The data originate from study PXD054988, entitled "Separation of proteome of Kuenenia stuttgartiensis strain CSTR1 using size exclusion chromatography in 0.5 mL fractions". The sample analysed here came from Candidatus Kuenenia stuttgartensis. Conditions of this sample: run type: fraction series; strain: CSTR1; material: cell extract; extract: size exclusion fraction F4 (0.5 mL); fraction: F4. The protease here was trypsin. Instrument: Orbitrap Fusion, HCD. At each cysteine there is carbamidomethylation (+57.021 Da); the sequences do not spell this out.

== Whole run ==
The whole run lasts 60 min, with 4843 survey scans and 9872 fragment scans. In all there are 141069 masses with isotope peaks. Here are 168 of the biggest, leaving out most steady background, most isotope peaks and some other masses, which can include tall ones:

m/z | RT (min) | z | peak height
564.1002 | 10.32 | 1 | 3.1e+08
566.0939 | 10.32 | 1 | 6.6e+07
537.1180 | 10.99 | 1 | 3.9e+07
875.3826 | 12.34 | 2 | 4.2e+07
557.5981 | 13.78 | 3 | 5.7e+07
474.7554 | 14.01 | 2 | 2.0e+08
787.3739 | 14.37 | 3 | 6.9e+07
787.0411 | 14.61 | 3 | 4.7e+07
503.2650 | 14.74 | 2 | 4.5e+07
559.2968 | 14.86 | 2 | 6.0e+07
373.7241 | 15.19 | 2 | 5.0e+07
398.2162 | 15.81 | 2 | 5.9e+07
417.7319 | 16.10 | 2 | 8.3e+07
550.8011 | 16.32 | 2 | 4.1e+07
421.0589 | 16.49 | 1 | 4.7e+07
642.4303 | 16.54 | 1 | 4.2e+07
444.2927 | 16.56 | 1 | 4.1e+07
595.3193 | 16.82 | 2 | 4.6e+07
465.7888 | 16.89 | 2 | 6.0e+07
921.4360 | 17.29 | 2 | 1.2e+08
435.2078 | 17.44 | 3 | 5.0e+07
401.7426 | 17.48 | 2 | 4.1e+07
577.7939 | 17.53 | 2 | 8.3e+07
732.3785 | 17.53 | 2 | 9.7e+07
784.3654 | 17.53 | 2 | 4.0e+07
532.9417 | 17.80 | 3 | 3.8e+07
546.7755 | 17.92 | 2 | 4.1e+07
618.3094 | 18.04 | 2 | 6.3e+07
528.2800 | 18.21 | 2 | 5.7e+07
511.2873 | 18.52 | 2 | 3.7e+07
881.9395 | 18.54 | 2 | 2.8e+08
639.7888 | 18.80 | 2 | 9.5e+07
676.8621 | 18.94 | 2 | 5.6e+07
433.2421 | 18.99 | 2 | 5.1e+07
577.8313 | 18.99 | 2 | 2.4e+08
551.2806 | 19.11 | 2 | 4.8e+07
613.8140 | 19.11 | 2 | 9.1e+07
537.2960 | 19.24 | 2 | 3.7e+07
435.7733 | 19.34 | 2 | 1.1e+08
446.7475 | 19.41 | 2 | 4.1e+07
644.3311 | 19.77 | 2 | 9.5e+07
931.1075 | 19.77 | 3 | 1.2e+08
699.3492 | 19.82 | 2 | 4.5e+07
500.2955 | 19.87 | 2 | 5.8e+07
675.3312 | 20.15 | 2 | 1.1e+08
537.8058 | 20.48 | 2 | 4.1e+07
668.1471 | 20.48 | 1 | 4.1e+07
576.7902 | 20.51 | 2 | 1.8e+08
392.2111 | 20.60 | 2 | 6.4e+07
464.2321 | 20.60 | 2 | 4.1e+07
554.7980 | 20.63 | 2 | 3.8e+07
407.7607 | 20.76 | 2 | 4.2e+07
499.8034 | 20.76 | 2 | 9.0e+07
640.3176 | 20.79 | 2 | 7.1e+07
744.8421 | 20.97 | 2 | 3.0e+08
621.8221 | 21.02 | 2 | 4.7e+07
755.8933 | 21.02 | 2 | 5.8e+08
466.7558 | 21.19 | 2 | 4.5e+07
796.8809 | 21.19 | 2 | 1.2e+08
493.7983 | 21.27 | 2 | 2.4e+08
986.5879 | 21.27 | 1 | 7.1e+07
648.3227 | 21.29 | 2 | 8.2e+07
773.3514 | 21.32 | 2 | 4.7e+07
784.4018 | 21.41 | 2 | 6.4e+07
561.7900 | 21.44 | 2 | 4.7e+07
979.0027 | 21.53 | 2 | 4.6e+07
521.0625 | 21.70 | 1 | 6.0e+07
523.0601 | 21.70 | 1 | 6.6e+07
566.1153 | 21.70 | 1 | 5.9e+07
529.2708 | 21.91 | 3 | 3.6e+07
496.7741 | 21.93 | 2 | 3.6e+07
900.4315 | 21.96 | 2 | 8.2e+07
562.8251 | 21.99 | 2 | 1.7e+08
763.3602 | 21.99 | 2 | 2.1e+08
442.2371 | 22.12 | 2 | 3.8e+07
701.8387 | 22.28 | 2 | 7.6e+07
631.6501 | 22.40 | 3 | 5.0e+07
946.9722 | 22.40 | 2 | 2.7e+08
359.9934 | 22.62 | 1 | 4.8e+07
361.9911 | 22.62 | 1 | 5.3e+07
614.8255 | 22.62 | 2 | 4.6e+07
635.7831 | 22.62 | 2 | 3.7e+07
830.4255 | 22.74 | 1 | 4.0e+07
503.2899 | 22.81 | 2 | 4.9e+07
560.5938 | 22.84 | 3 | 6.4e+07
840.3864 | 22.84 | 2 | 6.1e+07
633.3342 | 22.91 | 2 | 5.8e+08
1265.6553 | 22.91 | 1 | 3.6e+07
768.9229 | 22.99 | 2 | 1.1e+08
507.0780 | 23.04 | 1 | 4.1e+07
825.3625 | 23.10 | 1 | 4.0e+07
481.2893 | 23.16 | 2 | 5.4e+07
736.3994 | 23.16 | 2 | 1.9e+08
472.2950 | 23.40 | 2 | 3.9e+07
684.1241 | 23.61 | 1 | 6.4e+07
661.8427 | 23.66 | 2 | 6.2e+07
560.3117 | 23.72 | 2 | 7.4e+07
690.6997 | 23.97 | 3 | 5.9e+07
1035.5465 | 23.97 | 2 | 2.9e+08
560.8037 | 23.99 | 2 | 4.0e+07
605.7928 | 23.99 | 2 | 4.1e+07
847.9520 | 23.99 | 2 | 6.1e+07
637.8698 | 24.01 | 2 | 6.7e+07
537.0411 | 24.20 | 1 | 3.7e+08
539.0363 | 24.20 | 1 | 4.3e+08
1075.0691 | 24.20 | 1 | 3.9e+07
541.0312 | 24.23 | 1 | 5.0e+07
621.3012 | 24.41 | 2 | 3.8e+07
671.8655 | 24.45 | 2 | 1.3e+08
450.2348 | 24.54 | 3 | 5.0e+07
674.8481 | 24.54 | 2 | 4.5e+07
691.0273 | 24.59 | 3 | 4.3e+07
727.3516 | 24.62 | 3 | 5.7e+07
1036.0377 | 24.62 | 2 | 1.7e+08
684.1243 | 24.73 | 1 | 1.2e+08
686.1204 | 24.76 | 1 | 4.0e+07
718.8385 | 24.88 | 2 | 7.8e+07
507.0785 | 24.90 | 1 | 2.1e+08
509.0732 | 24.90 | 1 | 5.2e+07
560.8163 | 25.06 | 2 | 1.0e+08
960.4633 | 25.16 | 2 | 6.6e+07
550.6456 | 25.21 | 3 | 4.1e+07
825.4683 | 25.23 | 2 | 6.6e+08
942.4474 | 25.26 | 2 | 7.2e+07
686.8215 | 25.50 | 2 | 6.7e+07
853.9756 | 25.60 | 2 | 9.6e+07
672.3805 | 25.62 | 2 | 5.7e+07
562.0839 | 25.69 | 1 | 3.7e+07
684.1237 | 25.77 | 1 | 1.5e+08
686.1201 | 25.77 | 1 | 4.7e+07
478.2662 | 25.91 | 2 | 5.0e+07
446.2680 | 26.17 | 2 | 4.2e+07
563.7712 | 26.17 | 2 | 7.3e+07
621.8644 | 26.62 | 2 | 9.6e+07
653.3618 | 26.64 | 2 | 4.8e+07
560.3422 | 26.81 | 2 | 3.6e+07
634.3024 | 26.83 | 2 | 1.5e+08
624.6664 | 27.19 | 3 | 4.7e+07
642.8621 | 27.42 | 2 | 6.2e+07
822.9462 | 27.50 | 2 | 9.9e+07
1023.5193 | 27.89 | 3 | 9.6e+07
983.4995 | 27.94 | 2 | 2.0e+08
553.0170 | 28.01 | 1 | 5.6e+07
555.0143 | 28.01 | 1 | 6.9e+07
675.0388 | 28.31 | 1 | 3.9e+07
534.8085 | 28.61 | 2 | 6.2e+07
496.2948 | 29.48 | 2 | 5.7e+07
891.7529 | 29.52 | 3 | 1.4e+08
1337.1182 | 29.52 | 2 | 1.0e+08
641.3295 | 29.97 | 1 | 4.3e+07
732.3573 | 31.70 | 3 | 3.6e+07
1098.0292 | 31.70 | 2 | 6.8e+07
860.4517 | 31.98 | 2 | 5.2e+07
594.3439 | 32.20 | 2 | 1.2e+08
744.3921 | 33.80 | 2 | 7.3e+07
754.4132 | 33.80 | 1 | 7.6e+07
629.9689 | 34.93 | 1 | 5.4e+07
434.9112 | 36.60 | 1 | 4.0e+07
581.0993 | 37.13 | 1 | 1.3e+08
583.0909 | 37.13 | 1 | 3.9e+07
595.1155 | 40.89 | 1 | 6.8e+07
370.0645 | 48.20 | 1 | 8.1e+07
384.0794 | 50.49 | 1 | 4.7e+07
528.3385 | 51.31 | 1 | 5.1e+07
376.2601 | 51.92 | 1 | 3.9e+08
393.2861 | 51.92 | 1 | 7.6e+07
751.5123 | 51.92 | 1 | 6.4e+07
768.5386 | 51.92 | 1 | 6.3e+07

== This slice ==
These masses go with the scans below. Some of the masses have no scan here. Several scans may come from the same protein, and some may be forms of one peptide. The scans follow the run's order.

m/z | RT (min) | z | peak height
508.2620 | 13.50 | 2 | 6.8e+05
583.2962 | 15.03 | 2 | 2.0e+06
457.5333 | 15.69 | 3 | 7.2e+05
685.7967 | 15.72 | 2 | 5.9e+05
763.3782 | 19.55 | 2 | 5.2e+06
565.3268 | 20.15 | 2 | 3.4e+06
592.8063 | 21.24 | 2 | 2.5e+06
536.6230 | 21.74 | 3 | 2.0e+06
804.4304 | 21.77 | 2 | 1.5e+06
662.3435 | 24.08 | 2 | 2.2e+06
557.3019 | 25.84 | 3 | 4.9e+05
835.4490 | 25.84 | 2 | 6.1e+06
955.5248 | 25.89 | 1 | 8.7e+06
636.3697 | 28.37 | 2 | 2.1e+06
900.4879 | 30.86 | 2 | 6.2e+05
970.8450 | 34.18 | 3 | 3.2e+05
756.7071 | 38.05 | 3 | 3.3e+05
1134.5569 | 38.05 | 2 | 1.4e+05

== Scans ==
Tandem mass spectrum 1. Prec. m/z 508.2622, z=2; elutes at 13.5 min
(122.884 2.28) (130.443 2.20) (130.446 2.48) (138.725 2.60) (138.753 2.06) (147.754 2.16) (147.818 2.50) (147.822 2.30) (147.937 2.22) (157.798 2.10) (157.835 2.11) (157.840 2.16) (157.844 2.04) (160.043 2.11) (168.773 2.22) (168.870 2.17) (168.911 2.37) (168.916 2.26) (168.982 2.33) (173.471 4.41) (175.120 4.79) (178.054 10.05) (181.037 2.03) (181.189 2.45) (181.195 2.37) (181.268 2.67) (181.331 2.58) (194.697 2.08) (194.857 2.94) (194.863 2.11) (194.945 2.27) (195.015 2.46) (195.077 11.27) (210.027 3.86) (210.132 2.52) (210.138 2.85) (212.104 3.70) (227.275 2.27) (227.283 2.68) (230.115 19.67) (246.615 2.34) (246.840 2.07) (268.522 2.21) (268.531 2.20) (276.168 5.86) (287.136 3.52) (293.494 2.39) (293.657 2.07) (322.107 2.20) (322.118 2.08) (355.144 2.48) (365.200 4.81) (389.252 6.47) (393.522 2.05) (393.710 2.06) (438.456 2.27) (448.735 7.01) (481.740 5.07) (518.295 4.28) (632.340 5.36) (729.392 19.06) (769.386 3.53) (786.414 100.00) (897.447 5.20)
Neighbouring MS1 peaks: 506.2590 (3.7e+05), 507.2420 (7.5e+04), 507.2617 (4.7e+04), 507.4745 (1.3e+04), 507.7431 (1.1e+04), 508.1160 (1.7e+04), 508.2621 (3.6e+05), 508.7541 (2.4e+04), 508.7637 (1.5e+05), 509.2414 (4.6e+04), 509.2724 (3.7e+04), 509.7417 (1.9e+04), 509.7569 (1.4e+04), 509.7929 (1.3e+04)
Proposed peptides: {"TQGPNEITR": "secure"}
Peak identities:
175.120  y1
212.104  b2-H2O
230.115  b2
276.168  y2
287.136  b3
365.200  y6++
389.252  y3
393.710  y7++
448.735  y8-H2O++
518.295  y4
632.340  y5
729.392  y6
769.386  y7-NH3
786.414  y7
897.447  y8-NH3

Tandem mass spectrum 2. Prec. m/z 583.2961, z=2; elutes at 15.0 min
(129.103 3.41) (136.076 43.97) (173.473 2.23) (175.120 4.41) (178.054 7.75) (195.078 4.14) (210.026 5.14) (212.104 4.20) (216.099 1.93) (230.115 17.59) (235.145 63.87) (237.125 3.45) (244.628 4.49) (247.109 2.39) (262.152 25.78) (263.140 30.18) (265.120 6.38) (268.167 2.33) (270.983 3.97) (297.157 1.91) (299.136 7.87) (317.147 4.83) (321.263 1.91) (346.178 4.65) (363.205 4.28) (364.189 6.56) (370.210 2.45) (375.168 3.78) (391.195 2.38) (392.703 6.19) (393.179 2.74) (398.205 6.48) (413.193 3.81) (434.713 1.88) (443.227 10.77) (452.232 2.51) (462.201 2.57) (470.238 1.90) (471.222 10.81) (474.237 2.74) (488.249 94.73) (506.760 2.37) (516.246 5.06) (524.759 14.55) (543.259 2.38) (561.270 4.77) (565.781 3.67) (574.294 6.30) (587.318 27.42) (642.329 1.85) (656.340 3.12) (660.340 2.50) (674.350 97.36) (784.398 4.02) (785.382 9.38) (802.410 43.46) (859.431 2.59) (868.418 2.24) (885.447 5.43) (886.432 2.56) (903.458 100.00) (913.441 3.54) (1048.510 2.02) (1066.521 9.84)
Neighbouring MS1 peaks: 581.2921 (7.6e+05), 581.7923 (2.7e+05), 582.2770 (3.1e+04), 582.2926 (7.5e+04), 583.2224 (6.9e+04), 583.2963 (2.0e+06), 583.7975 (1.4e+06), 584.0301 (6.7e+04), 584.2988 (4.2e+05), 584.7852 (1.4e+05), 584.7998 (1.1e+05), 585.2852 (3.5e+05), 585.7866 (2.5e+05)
Proposed peptides: {"VYTQSVPESR": "secure"}
Peak identities:
136.076  imm Y
175.120  y1
212.104  internal TQ-H2O
216.099  internal QS
230.115  internal TQ
235.145  a2
237.125  internal YT-CO
247.109  internal YT-H2O
262.152  y2
263.140  b2
265.120  internal YT
299.136  internal TQS-H2O
317.147  internal TQS
346.178  b3-H2O
364.189  b3
375.168  internal YTQ-H2O
391.195  y3
392.703  y7-H2O++
393.179  internal YTQ
443.227  y8-H2O++
452.232  y8++
470.238  y4-H2O
471.222  y4-NH3
474.237  b4-H2O
488.249  y4
524.759  y9-H2O++
561.270  b5-H2O
574.294  parent-H2O++
587.318  y5
656.340  y6-H2O
660.340  b6-H2O
674.350  y6
784.398  y7-H2O
785.382  y7-NH3
802.410  y7
885.447  y8-H2O
886.432  b8-H2O
903.458  y8
1048.510  y9-H2O
1066.521  y9

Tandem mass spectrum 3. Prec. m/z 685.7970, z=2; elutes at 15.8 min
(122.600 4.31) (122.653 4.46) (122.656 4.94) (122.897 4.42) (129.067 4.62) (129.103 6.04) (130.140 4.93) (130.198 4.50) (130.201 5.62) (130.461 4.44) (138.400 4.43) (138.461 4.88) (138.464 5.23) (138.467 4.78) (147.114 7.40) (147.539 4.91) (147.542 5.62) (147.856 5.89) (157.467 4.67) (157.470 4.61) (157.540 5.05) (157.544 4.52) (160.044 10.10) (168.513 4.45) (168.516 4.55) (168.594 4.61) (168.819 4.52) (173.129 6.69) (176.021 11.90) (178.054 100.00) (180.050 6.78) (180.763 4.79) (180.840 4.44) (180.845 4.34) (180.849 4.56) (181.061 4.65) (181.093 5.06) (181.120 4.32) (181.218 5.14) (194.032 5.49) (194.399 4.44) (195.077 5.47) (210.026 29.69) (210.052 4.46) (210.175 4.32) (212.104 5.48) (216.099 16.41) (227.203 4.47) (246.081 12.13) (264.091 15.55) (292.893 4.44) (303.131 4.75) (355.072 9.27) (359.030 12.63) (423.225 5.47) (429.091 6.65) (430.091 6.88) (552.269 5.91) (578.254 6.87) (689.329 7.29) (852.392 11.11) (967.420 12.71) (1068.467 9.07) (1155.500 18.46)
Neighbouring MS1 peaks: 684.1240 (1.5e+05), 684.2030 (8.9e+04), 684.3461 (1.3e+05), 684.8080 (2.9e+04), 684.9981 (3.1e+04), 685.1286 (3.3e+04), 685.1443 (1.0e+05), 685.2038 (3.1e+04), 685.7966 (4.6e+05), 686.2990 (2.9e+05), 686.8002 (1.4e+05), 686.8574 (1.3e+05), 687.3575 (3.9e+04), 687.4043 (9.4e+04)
Proposed peptides: {"TNSTDYHEFEK": "secure"}
Peak identities:
129.103  y1-H2O
147.114  y1
216.099  b2
303.131  b3
423.225  y3
552.269  y4
578.254  y9++
689.329  y5
852.392  y6
967.420  y7
1068.467  y8
1155.500  y9

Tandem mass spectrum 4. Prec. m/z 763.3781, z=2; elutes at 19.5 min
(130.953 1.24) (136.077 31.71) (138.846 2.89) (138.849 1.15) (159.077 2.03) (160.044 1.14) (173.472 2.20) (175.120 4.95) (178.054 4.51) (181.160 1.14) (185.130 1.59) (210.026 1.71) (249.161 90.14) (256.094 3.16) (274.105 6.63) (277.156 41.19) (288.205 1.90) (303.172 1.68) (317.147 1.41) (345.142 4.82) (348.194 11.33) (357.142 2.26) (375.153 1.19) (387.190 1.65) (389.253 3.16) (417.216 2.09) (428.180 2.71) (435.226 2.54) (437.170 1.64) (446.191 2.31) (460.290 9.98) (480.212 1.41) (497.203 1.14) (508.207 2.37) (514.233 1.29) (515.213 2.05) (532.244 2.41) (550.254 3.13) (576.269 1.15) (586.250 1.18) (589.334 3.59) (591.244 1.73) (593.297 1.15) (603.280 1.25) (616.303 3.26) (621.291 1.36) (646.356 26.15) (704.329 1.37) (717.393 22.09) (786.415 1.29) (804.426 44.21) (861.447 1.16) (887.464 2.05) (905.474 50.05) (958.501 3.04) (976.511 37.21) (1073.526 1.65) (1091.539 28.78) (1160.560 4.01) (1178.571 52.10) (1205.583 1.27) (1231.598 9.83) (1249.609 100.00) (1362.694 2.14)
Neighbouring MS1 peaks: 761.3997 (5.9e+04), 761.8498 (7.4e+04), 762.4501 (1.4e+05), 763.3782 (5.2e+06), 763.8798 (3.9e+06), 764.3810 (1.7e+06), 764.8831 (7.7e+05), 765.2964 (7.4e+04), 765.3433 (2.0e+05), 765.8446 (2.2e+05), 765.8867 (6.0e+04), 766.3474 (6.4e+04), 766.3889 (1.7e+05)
Proposed peptides: {"YIASDATSAGEATIR": "secure"}
Peak identities:
136.077  imm Y
159.077  internal AS
175.120  y1
185.130  internal IA
249.161  a2
256.094  internal ASD-H2O
274.105  internal ASD
277.156  b2
288.205  y2
317.147  internal TSAG
345.142  internal ASDA
348.194  b3
375.153  internal SDAT
387.190  internal IASD
389.253  y3
417.216  b4-H2O
435.226  b4
460.290  y4
532.244  b5-H2O
550.254  b5
589.334  y5
593.297  a6
603.280  b6-H2O
616.303  y13-H2O++
621.291  b6
646.356  y6
704.329  b7-H2O
717.393  y7
786.415  y8-H2O
804.426  y8
887.464  y9-H2O
905.474  y9
958.501  y10-H2O
976.511  y10
1073.526  y11-H2O
1091.539  y11
1160.560  y12-H2O
1178.571  y12
1231.598  y13-H2O
1249.609  y13
1362.694  y14

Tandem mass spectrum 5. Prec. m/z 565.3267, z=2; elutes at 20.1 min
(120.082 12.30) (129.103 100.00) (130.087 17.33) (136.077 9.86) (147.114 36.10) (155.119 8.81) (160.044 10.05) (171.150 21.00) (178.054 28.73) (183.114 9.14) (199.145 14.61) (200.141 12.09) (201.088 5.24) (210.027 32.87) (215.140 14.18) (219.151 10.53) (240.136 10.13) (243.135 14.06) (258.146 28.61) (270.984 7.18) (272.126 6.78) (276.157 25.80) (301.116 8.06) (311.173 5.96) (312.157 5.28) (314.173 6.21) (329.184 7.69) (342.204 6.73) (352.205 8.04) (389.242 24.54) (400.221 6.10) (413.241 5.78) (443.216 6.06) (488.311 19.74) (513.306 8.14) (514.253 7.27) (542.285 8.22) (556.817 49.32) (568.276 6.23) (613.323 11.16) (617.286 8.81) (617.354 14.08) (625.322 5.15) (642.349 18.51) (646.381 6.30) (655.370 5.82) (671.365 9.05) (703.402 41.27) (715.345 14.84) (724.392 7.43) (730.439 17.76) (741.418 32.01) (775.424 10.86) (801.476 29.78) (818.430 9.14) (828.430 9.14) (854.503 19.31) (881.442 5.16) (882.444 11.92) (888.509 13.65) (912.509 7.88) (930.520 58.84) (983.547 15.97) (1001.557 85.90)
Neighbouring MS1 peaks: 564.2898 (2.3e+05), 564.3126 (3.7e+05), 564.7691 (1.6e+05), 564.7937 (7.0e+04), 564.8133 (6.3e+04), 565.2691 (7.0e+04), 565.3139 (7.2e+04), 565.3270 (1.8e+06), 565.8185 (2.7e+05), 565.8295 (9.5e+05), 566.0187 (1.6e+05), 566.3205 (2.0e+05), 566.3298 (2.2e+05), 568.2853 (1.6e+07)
Proposed peptides: {"KAEALEVLEK": "secure"}
Peak identities:
129.103  y1-H2O
130.087  y1-NH3
147.114  y1
183.114  b2-NH3
200.141  b2
201.088  internal AE
215.140  internal LE-CO
243.135  internal LE
258.146  y2-H2O
272.126  internal AEA
276.157  y2
311.173  b3-H2O
312.157  b3-NH3
314.173  internal EAL
329.184  b3
342.204  internal LEV
389.242  y3
400.221  b4
413.241  internal ALEV
443.216  internal EALE
488.311  y4
513.306  b5
556.817  parent-NH3++
617.354  y5
625.322  b6-NH3
642.349  b6
724.392  b7-NH3
730.439  y6
741.418  b7
801.476  y7
854.503  b8
912.509  y8-H2O
930.520  y8
983.547  b9
1001.557  y9

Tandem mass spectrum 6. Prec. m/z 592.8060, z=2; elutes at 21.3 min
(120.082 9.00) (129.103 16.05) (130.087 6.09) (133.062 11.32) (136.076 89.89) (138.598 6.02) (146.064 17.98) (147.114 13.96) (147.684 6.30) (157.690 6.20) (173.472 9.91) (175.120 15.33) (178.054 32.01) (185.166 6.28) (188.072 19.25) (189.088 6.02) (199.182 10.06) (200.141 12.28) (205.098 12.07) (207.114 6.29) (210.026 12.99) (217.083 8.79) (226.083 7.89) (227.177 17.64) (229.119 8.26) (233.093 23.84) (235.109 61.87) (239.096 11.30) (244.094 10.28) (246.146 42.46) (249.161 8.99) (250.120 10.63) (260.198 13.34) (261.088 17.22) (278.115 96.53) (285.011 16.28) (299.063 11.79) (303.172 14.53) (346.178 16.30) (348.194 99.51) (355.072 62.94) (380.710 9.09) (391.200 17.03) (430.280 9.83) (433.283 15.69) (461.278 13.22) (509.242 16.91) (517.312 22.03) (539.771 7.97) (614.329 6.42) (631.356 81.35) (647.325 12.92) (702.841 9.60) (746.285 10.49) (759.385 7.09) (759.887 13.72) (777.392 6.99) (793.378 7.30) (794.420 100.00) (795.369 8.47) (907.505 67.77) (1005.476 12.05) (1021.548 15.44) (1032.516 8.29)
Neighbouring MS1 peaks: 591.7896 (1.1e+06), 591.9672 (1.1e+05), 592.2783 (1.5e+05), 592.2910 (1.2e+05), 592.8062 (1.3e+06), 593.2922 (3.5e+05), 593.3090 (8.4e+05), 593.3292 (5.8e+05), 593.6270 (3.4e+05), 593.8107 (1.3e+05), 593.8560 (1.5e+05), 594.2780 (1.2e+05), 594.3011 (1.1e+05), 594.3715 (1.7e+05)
Proposed peptides: {"YNLYNSAAIR": "secure"}
Peak identities:
136.076  imm Y
175.120  y1
250.120  a2
261.088  b2-NH3
278.115  b2
391.200  b3
430.280  y4
517.312  y5
614.329  y6-NH3
631.356  y6
777.392  y7-NH3
794.420  y7
907.505  y8
1021.548  y9

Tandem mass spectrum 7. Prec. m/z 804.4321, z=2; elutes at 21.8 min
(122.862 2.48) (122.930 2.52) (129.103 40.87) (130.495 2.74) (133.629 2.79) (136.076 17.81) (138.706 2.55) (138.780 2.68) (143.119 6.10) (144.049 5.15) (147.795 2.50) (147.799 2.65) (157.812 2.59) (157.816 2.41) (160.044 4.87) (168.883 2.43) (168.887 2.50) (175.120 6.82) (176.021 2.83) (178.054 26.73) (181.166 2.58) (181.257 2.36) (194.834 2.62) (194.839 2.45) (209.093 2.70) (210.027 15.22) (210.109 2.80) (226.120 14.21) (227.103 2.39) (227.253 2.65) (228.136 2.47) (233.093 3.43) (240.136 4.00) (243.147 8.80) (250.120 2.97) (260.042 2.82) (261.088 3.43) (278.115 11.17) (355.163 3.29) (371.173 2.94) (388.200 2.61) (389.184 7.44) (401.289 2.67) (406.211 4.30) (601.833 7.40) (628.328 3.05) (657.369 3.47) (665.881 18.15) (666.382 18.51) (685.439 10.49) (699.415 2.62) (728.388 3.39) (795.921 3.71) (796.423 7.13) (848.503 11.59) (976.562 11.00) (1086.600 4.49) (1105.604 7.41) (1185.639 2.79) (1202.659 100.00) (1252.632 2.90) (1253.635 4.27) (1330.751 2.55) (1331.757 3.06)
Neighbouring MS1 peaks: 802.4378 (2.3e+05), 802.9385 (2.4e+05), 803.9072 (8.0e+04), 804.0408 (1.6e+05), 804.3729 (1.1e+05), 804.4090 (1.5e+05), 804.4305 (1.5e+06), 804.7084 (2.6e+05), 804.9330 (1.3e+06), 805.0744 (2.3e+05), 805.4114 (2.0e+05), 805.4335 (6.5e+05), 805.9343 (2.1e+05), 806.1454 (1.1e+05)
Proposed peptides: {"YNKPEQYGNIIIR": "secure"}
Peak identities:
136.076  imm Y
175.120  y1
209.093  internal PE-H2O
227.103  internal PE
228.136  internal NI
243.147  internal NK
250.120  a2
261.088  b2-NH3
278.115  b2
355.163  internal PEQ
388.200  b3-H2O
389.184  b3-NH3
401.289  y3
406.211  b3
601.833  y10++
657.369  y11-NH3++
665.881  y11++
666.382  y11++ M+1
685.439  y6
795.921  parent-NH3++
848.503  y7
976.562  y8
1105.604  y9
1185.639  y10-NH3
1202.659  y10
1330.751  y11
1331.757  y11 M+1

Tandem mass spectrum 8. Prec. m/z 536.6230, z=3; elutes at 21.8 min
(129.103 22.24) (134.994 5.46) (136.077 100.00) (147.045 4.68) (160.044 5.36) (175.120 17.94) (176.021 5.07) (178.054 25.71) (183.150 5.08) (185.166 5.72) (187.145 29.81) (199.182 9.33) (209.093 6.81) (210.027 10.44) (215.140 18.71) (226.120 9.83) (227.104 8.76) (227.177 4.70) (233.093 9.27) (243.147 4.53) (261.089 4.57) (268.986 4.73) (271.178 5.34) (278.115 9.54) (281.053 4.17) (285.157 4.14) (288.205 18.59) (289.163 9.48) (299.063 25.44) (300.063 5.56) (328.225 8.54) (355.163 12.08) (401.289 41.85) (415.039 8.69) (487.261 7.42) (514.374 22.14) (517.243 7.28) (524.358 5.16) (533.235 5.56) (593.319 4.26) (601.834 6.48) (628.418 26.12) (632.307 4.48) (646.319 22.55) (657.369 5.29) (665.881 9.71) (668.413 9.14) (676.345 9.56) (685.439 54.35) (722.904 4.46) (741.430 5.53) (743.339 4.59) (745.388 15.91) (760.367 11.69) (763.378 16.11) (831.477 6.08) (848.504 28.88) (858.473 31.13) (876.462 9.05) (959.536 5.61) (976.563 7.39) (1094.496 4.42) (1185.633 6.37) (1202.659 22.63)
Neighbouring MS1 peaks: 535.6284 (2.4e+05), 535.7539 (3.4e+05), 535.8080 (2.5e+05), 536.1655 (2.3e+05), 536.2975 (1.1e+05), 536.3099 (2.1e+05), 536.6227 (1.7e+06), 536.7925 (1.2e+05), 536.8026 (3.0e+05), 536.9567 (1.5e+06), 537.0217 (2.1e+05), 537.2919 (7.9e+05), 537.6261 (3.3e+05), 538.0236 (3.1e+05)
The same neutral mass as scan 7, at another charge and at about the same time. Shared peaks include that scan's y1, y3, y6, y7, y8, y10, y10++ and y11++.
Proposed peptides: {"YNKPEQYGNIIIR": "secure"}
Peak identities:
136.077  imm Y
175.120  y1
199.182  internal II-CO
209.093  internal PE-H2O
227.104  internal PE
227.177  internal II
243.147  internal NK
261.089  b2-NH3
271.178  y2-NH3
278.115  b2
285.157  internal GNI
288.205  y2
355.163  internal PEQ
401.289  y3
514.374  y4
593.319  y10-NH3++
601.834  y10++
628.418  y5
632.307  b5
657.369  y11-NH3++
665.881  y11++
668.413  y6-NH3
685.439  y6
722.904  y12++
743.339  b6-NH3
760.367  b6
831.477  y7-NH3
848.504  y7
959.536  y8-NH3
976.563  y8
1094.496  b9
1185.633  y10-NH3
1202.659  y10

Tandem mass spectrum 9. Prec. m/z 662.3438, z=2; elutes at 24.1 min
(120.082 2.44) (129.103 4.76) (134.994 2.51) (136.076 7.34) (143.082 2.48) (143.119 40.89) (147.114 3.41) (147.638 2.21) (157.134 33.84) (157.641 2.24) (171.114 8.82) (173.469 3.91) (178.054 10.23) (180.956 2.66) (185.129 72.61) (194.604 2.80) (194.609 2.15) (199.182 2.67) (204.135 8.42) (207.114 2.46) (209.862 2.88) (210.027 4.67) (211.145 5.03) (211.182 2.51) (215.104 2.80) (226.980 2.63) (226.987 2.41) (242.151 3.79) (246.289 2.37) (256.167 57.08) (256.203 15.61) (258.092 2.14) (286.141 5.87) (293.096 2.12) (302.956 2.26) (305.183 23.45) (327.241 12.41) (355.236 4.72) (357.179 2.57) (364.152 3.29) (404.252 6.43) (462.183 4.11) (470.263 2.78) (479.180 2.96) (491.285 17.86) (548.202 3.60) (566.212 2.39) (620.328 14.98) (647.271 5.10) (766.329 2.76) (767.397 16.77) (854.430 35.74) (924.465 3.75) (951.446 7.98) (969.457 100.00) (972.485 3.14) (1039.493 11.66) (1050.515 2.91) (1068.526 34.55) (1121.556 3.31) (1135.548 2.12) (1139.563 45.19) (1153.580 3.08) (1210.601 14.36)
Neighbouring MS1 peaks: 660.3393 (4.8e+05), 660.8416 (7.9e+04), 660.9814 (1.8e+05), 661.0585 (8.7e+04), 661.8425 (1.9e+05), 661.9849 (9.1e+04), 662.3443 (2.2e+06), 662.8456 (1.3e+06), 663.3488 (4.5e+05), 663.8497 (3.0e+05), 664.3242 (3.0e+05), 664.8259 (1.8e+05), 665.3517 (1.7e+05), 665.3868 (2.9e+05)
Proposed peptides: {"LAAVDSFESVTGK": "secure"}
Peak identities:
120.082  imm F
129.103  y1-H2O
143.082  internal AA
143.119  internal AV-CO
147.114  y1
157.134  a2
171.114  internal AV
185.129  b2
204.135  y2
215.104  internal VD
242.151  internal AAV
256.167  b3
286.141  internal AVD
305.183  y3
327.241  a4
355.236  b4
357.179  internal AAVD
364.152  internal SFE
404.252  y4
470.263  b5
479.180  internal DSFE
491.285  y5
620.328  y6
767.397  y7
854.430  y8
951.446  y9-H2O
969.457  y9
1050.515  y10-H2O
1068.526  y10
1121.556  y11-H2O
1139.563  y11
1210.601  y12

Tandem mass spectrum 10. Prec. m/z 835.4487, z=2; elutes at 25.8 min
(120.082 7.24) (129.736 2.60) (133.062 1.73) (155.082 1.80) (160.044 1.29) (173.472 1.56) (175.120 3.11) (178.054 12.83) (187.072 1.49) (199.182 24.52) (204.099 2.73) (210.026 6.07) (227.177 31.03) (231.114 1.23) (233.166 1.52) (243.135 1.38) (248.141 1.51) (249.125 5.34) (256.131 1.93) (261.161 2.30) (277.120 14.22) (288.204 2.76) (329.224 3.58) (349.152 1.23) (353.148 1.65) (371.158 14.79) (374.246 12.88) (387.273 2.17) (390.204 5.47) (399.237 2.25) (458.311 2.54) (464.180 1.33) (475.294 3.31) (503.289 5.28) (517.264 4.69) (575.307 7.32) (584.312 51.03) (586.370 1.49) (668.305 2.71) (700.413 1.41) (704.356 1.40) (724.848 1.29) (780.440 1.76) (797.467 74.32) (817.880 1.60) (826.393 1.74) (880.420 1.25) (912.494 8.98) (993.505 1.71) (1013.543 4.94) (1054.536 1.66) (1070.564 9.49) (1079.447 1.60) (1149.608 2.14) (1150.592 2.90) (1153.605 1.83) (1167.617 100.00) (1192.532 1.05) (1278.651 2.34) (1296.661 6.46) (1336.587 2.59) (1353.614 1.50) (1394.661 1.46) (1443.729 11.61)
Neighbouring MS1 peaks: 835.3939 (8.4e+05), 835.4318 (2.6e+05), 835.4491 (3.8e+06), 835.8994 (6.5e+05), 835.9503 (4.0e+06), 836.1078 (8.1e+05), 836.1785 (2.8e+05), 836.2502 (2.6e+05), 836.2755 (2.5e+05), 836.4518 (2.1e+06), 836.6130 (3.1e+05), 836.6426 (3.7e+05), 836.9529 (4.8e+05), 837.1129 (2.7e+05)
Proposed peptides: {"IIFEPGTDPNQAVIR": "secure"}
Peak identities:
120.082  imm F
155.082  internal PG
175.120  y1
199.182  a2
227.177  b2
233.166  internal IF-CO
249.125  internal FE-CO
256.131  internal PGT
261.161  internal IF
277.120  internal FE
288.204  y2
371.158  internal PGTD
374.246  b3
387.273  y3
390.204  internal IFE
399.237  y7++
458.311  y4
475.294  a4
503.289  b4
575.307  y11-H2O++
584.312  y11++
586.370  y5
700.413  y6
780.440  y7-NH3
797.467  y7
912.494  y8
1013.543  y9
1070.564  y10
1149.608  y11-H2O
1150.592  y11-NH3
1167.617  y11
1278.651  y12-H2O
1296.661  y12
1443.729  y13

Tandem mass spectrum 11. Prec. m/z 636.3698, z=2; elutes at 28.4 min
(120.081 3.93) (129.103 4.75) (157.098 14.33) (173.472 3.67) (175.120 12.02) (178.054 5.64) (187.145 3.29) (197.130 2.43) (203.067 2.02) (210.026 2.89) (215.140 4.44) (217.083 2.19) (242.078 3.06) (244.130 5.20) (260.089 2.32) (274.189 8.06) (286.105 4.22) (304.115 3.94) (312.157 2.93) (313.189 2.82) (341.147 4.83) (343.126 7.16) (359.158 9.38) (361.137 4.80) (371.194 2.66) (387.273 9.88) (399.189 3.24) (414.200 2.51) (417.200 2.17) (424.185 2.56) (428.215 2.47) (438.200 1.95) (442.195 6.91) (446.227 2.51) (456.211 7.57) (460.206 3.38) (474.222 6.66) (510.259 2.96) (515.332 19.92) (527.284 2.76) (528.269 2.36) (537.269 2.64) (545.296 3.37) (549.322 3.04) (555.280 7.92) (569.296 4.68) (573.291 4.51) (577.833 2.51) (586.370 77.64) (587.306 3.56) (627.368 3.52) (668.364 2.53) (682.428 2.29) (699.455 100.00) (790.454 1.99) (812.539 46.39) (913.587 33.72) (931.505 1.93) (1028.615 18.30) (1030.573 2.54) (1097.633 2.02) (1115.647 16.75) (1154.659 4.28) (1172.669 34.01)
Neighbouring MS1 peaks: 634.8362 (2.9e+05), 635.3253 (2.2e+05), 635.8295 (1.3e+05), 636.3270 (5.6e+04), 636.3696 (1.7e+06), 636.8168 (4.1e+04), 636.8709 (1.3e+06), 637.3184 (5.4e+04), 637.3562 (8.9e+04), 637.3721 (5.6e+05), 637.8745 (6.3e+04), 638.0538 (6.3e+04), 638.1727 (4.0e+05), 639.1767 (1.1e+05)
Proposed peptides: {"VGSDTLLAQIVR": "secure"}
Peak identities:
129.103  a2
157.098  b2
175.120  y1
187.145  internal TL-CO
197.130  internal TL-H2O
203.067  internal SD
215.140  internal TL
217.083  internal DT
242.078  internal GSD-H2O
244.130  b3
260.089  internal GSD
274.189  y2
286.105  internal SDT-H2O
304.115  internal SDT
313.189  internal LAQ
341.147  b4-H2O
359.158  b4
361.137  internal GSDT
387.273  y3
417.200  internal SDTL
442.195  b5-H2O
460.206  b5
515.332  y4
545.296  a6
549.322  y10-H2O++
555.280  b6-H2O
573.291  b6
577.833  y11-H2O++
586.370  y5
627.368  parent-H2O++
668.364  b7-H2O
682.428  y6-NH3
699.455  y6
812.539  y7
913.587  y8
1028.615  y9
1097.633  b11
1115.647  y10
1154.659  y11-H2O
1172.669  y11

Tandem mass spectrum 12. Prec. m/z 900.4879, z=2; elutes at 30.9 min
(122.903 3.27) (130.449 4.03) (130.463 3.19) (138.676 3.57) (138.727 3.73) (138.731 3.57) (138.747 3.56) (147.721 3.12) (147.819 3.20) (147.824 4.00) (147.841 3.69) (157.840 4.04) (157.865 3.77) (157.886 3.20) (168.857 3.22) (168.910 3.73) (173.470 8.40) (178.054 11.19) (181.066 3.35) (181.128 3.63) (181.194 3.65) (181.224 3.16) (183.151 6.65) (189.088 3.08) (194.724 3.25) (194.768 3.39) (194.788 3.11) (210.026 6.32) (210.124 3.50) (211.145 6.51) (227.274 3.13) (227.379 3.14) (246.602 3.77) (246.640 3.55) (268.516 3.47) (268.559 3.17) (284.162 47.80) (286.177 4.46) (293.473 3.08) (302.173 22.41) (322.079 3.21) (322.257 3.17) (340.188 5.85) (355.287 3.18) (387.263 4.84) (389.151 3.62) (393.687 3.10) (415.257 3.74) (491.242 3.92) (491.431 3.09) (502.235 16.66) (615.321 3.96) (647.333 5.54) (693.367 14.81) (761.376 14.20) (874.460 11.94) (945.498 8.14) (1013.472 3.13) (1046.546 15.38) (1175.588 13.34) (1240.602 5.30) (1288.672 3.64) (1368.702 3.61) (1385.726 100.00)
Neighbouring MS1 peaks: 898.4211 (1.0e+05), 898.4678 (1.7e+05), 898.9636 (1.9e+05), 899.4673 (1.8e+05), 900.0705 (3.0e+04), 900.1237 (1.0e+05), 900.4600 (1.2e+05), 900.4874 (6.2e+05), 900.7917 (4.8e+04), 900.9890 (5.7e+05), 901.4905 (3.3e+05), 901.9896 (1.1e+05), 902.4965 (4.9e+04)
Proposed peptides: {"STLIPLETAINGVQGMR": "secure"}
Peak identities:
183.151  internal IP-CO
189.088  b2
211.145  internal IP
284.162  b3-H2O
286.177  internal TAI
302.173  b3
340.188  internal PLE
387.263  a4
415.257  b4
491.242  y4
647.333  y6
693.367  y13++
761.376  y7
874.460  y8
945.498  y9
1046.546  y10
1175.588  y11
1288.672  y12
1368.702  y13-NH3
1385.726  y13

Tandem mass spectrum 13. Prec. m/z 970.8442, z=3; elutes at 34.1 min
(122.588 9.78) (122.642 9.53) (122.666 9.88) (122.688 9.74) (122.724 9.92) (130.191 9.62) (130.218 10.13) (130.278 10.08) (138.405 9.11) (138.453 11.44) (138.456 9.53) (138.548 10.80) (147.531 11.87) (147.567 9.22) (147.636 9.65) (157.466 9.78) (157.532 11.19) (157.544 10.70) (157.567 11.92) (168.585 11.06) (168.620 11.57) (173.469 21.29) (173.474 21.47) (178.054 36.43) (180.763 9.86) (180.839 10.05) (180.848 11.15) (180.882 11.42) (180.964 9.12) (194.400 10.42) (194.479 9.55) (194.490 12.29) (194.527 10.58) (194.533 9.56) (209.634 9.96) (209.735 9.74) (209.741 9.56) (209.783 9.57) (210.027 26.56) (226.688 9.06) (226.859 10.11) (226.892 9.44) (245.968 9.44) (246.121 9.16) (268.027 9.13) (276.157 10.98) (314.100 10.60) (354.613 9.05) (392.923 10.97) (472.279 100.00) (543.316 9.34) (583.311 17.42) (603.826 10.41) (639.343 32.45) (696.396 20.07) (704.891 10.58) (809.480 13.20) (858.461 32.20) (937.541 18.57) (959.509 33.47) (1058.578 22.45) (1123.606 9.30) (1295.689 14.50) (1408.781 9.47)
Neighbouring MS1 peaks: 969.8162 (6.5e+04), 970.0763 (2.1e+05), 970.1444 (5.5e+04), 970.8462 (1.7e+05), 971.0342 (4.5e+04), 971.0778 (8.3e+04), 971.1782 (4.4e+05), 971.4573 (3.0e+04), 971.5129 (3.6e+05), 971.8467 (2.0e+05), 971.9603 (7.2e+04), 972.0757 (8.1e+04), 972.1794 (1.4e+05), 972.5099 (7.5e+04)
Proposed peptides: {"IPTDGVILQGETAIDESLVTGESIPVEK": "probable"}
Peak identities:
276.157  y2
472.279  y4
583.311  b6
696.396  b7
809.480  b8
858.461  y8
937.541  b9
959.509  y9
1058.578  y10
1123.606  b11
1295.689  b13
1408.781  b14

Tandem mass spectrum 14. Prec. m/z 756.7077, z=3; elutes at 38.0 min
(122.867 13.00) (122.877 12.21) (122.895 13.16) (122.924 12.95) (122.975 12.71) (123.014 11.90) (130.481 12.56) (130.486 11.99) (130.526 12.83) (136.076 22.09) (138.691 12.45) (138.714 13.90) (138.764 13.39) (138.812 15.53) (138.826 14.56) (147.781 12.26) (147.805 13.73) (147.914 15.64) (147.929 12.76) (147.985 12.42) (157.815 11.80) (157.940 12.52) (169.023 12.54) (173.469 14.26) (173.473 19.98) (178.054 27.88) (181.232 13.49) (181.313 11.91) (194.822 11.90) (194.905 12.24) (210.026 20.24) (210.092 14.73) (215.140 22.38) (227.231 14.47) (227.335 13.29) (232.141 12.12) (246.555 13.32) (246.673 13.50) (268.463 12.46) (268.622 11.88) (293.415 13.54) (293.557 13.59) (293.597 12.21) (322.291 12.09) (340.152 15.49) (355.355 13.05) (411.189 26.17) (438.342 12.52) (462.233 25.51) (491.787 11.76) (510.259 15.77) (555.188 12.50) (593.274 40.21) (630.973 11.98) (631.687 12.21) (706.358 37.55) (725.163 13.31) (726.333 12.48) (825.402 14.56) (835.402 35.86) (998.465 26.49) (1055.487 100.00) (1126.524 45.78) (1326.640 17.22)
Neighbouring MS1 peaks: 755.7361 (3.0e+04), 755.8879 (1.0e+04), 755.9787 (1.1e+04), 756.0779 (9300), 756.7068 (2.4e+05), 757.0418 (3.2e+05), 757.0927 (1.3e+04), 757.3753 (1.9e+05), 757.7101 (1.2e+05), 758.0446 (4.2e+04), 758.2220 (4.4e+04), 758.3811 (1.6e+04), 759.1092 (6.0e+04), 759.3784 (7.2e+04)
Proposed peptides: {"EIDAVESVVSLAGYEIMTEGR": "probable"}
Peak identities:
136.076  imm Y
215.140  a2
232.141  y2
340.152  b3-H2O
411.189  b4-H2O
462.233  y4
510.259  b5-H2O
593.274  y5
706.358  y6
726.333  b7-H2O
825.402  b8-H2O
835.402  y7
998.465  y8
1055.487  y9
1126.524  y10
1326.640  y12

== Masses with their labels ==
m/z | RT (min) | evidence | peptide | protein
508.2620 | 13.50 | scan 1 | TQGPNEITR | acrB
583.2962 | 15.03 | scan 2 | VYTQSVPESR | acrB
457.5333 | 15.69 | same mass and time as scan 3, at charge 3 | TNSTDYHEFEK | acrB
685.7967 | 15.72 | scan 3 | TNSTDYHEFEK | acrB
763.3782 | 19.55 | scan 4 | YIASDATSAGEATIR | acrB
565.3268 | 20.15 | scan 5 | KAEALEVLEK | Heavy metal translocating P-type ATPase (A0A2C9CJI5)
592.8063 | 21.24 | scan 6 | YNLYNSAAIR | acrB
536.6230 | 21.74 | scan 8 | YNKPEQYGNIIIR | acrB
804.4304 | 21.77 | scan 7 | YNKPEQYGNIIIR | acrB
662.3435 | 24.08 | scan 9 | LAAVDSFESVTGK | Heavy metal translocating P-type ATPase (A0A2C9CJI5)
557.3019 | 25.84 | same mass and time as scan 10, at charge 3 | IIFEPGTDPNQAVIR | acrB
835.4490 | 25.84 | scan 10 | IIFEPGTDPNQAVIR | acrB
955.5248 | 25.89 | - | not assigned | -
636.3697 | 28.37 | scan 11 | VGSDTLLAQIVR | Heavy metal translocating P-type ATPase (A0A2C9CJI5)
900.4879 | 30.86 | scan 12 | STLIPLETAINGVQGMR | acrB
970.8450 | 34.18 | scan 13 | IPTDGVILQGETAIDESLVTGESIPVEK | Heavy metal translocating P-type ATPase (A0A2C9CJI5)
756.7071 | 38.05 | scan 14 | EIDAVESVVSLAGYEIMTEGR | acrB
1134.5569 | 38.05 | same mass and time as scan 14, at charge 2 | EIDAVESVVSLAGYEIMTEGR | acrB

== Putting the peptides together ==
- Scans 1, 2, 3, 4, 6, 7, 8, 10, 12 and 14: 9 peptides of Efflux pump membrane transporter BepE (acrB, Q1Q0X7, Kuenenia stuttgartiensis). These scans cover residues 60-106, 241-253, 602-622, 686-696, 769-778 and 808-826 of its 1078 residues.
- Scans 5, 9, 11 and 13: 4 peptides of Heavy metal translocating P-type ATPase (copA_3, A0A2C9CJI5, Kuenenia stuttgartiensis). These scans cover residues 294-321, 345-356, 443-452 and 515-527 of its 769 residues.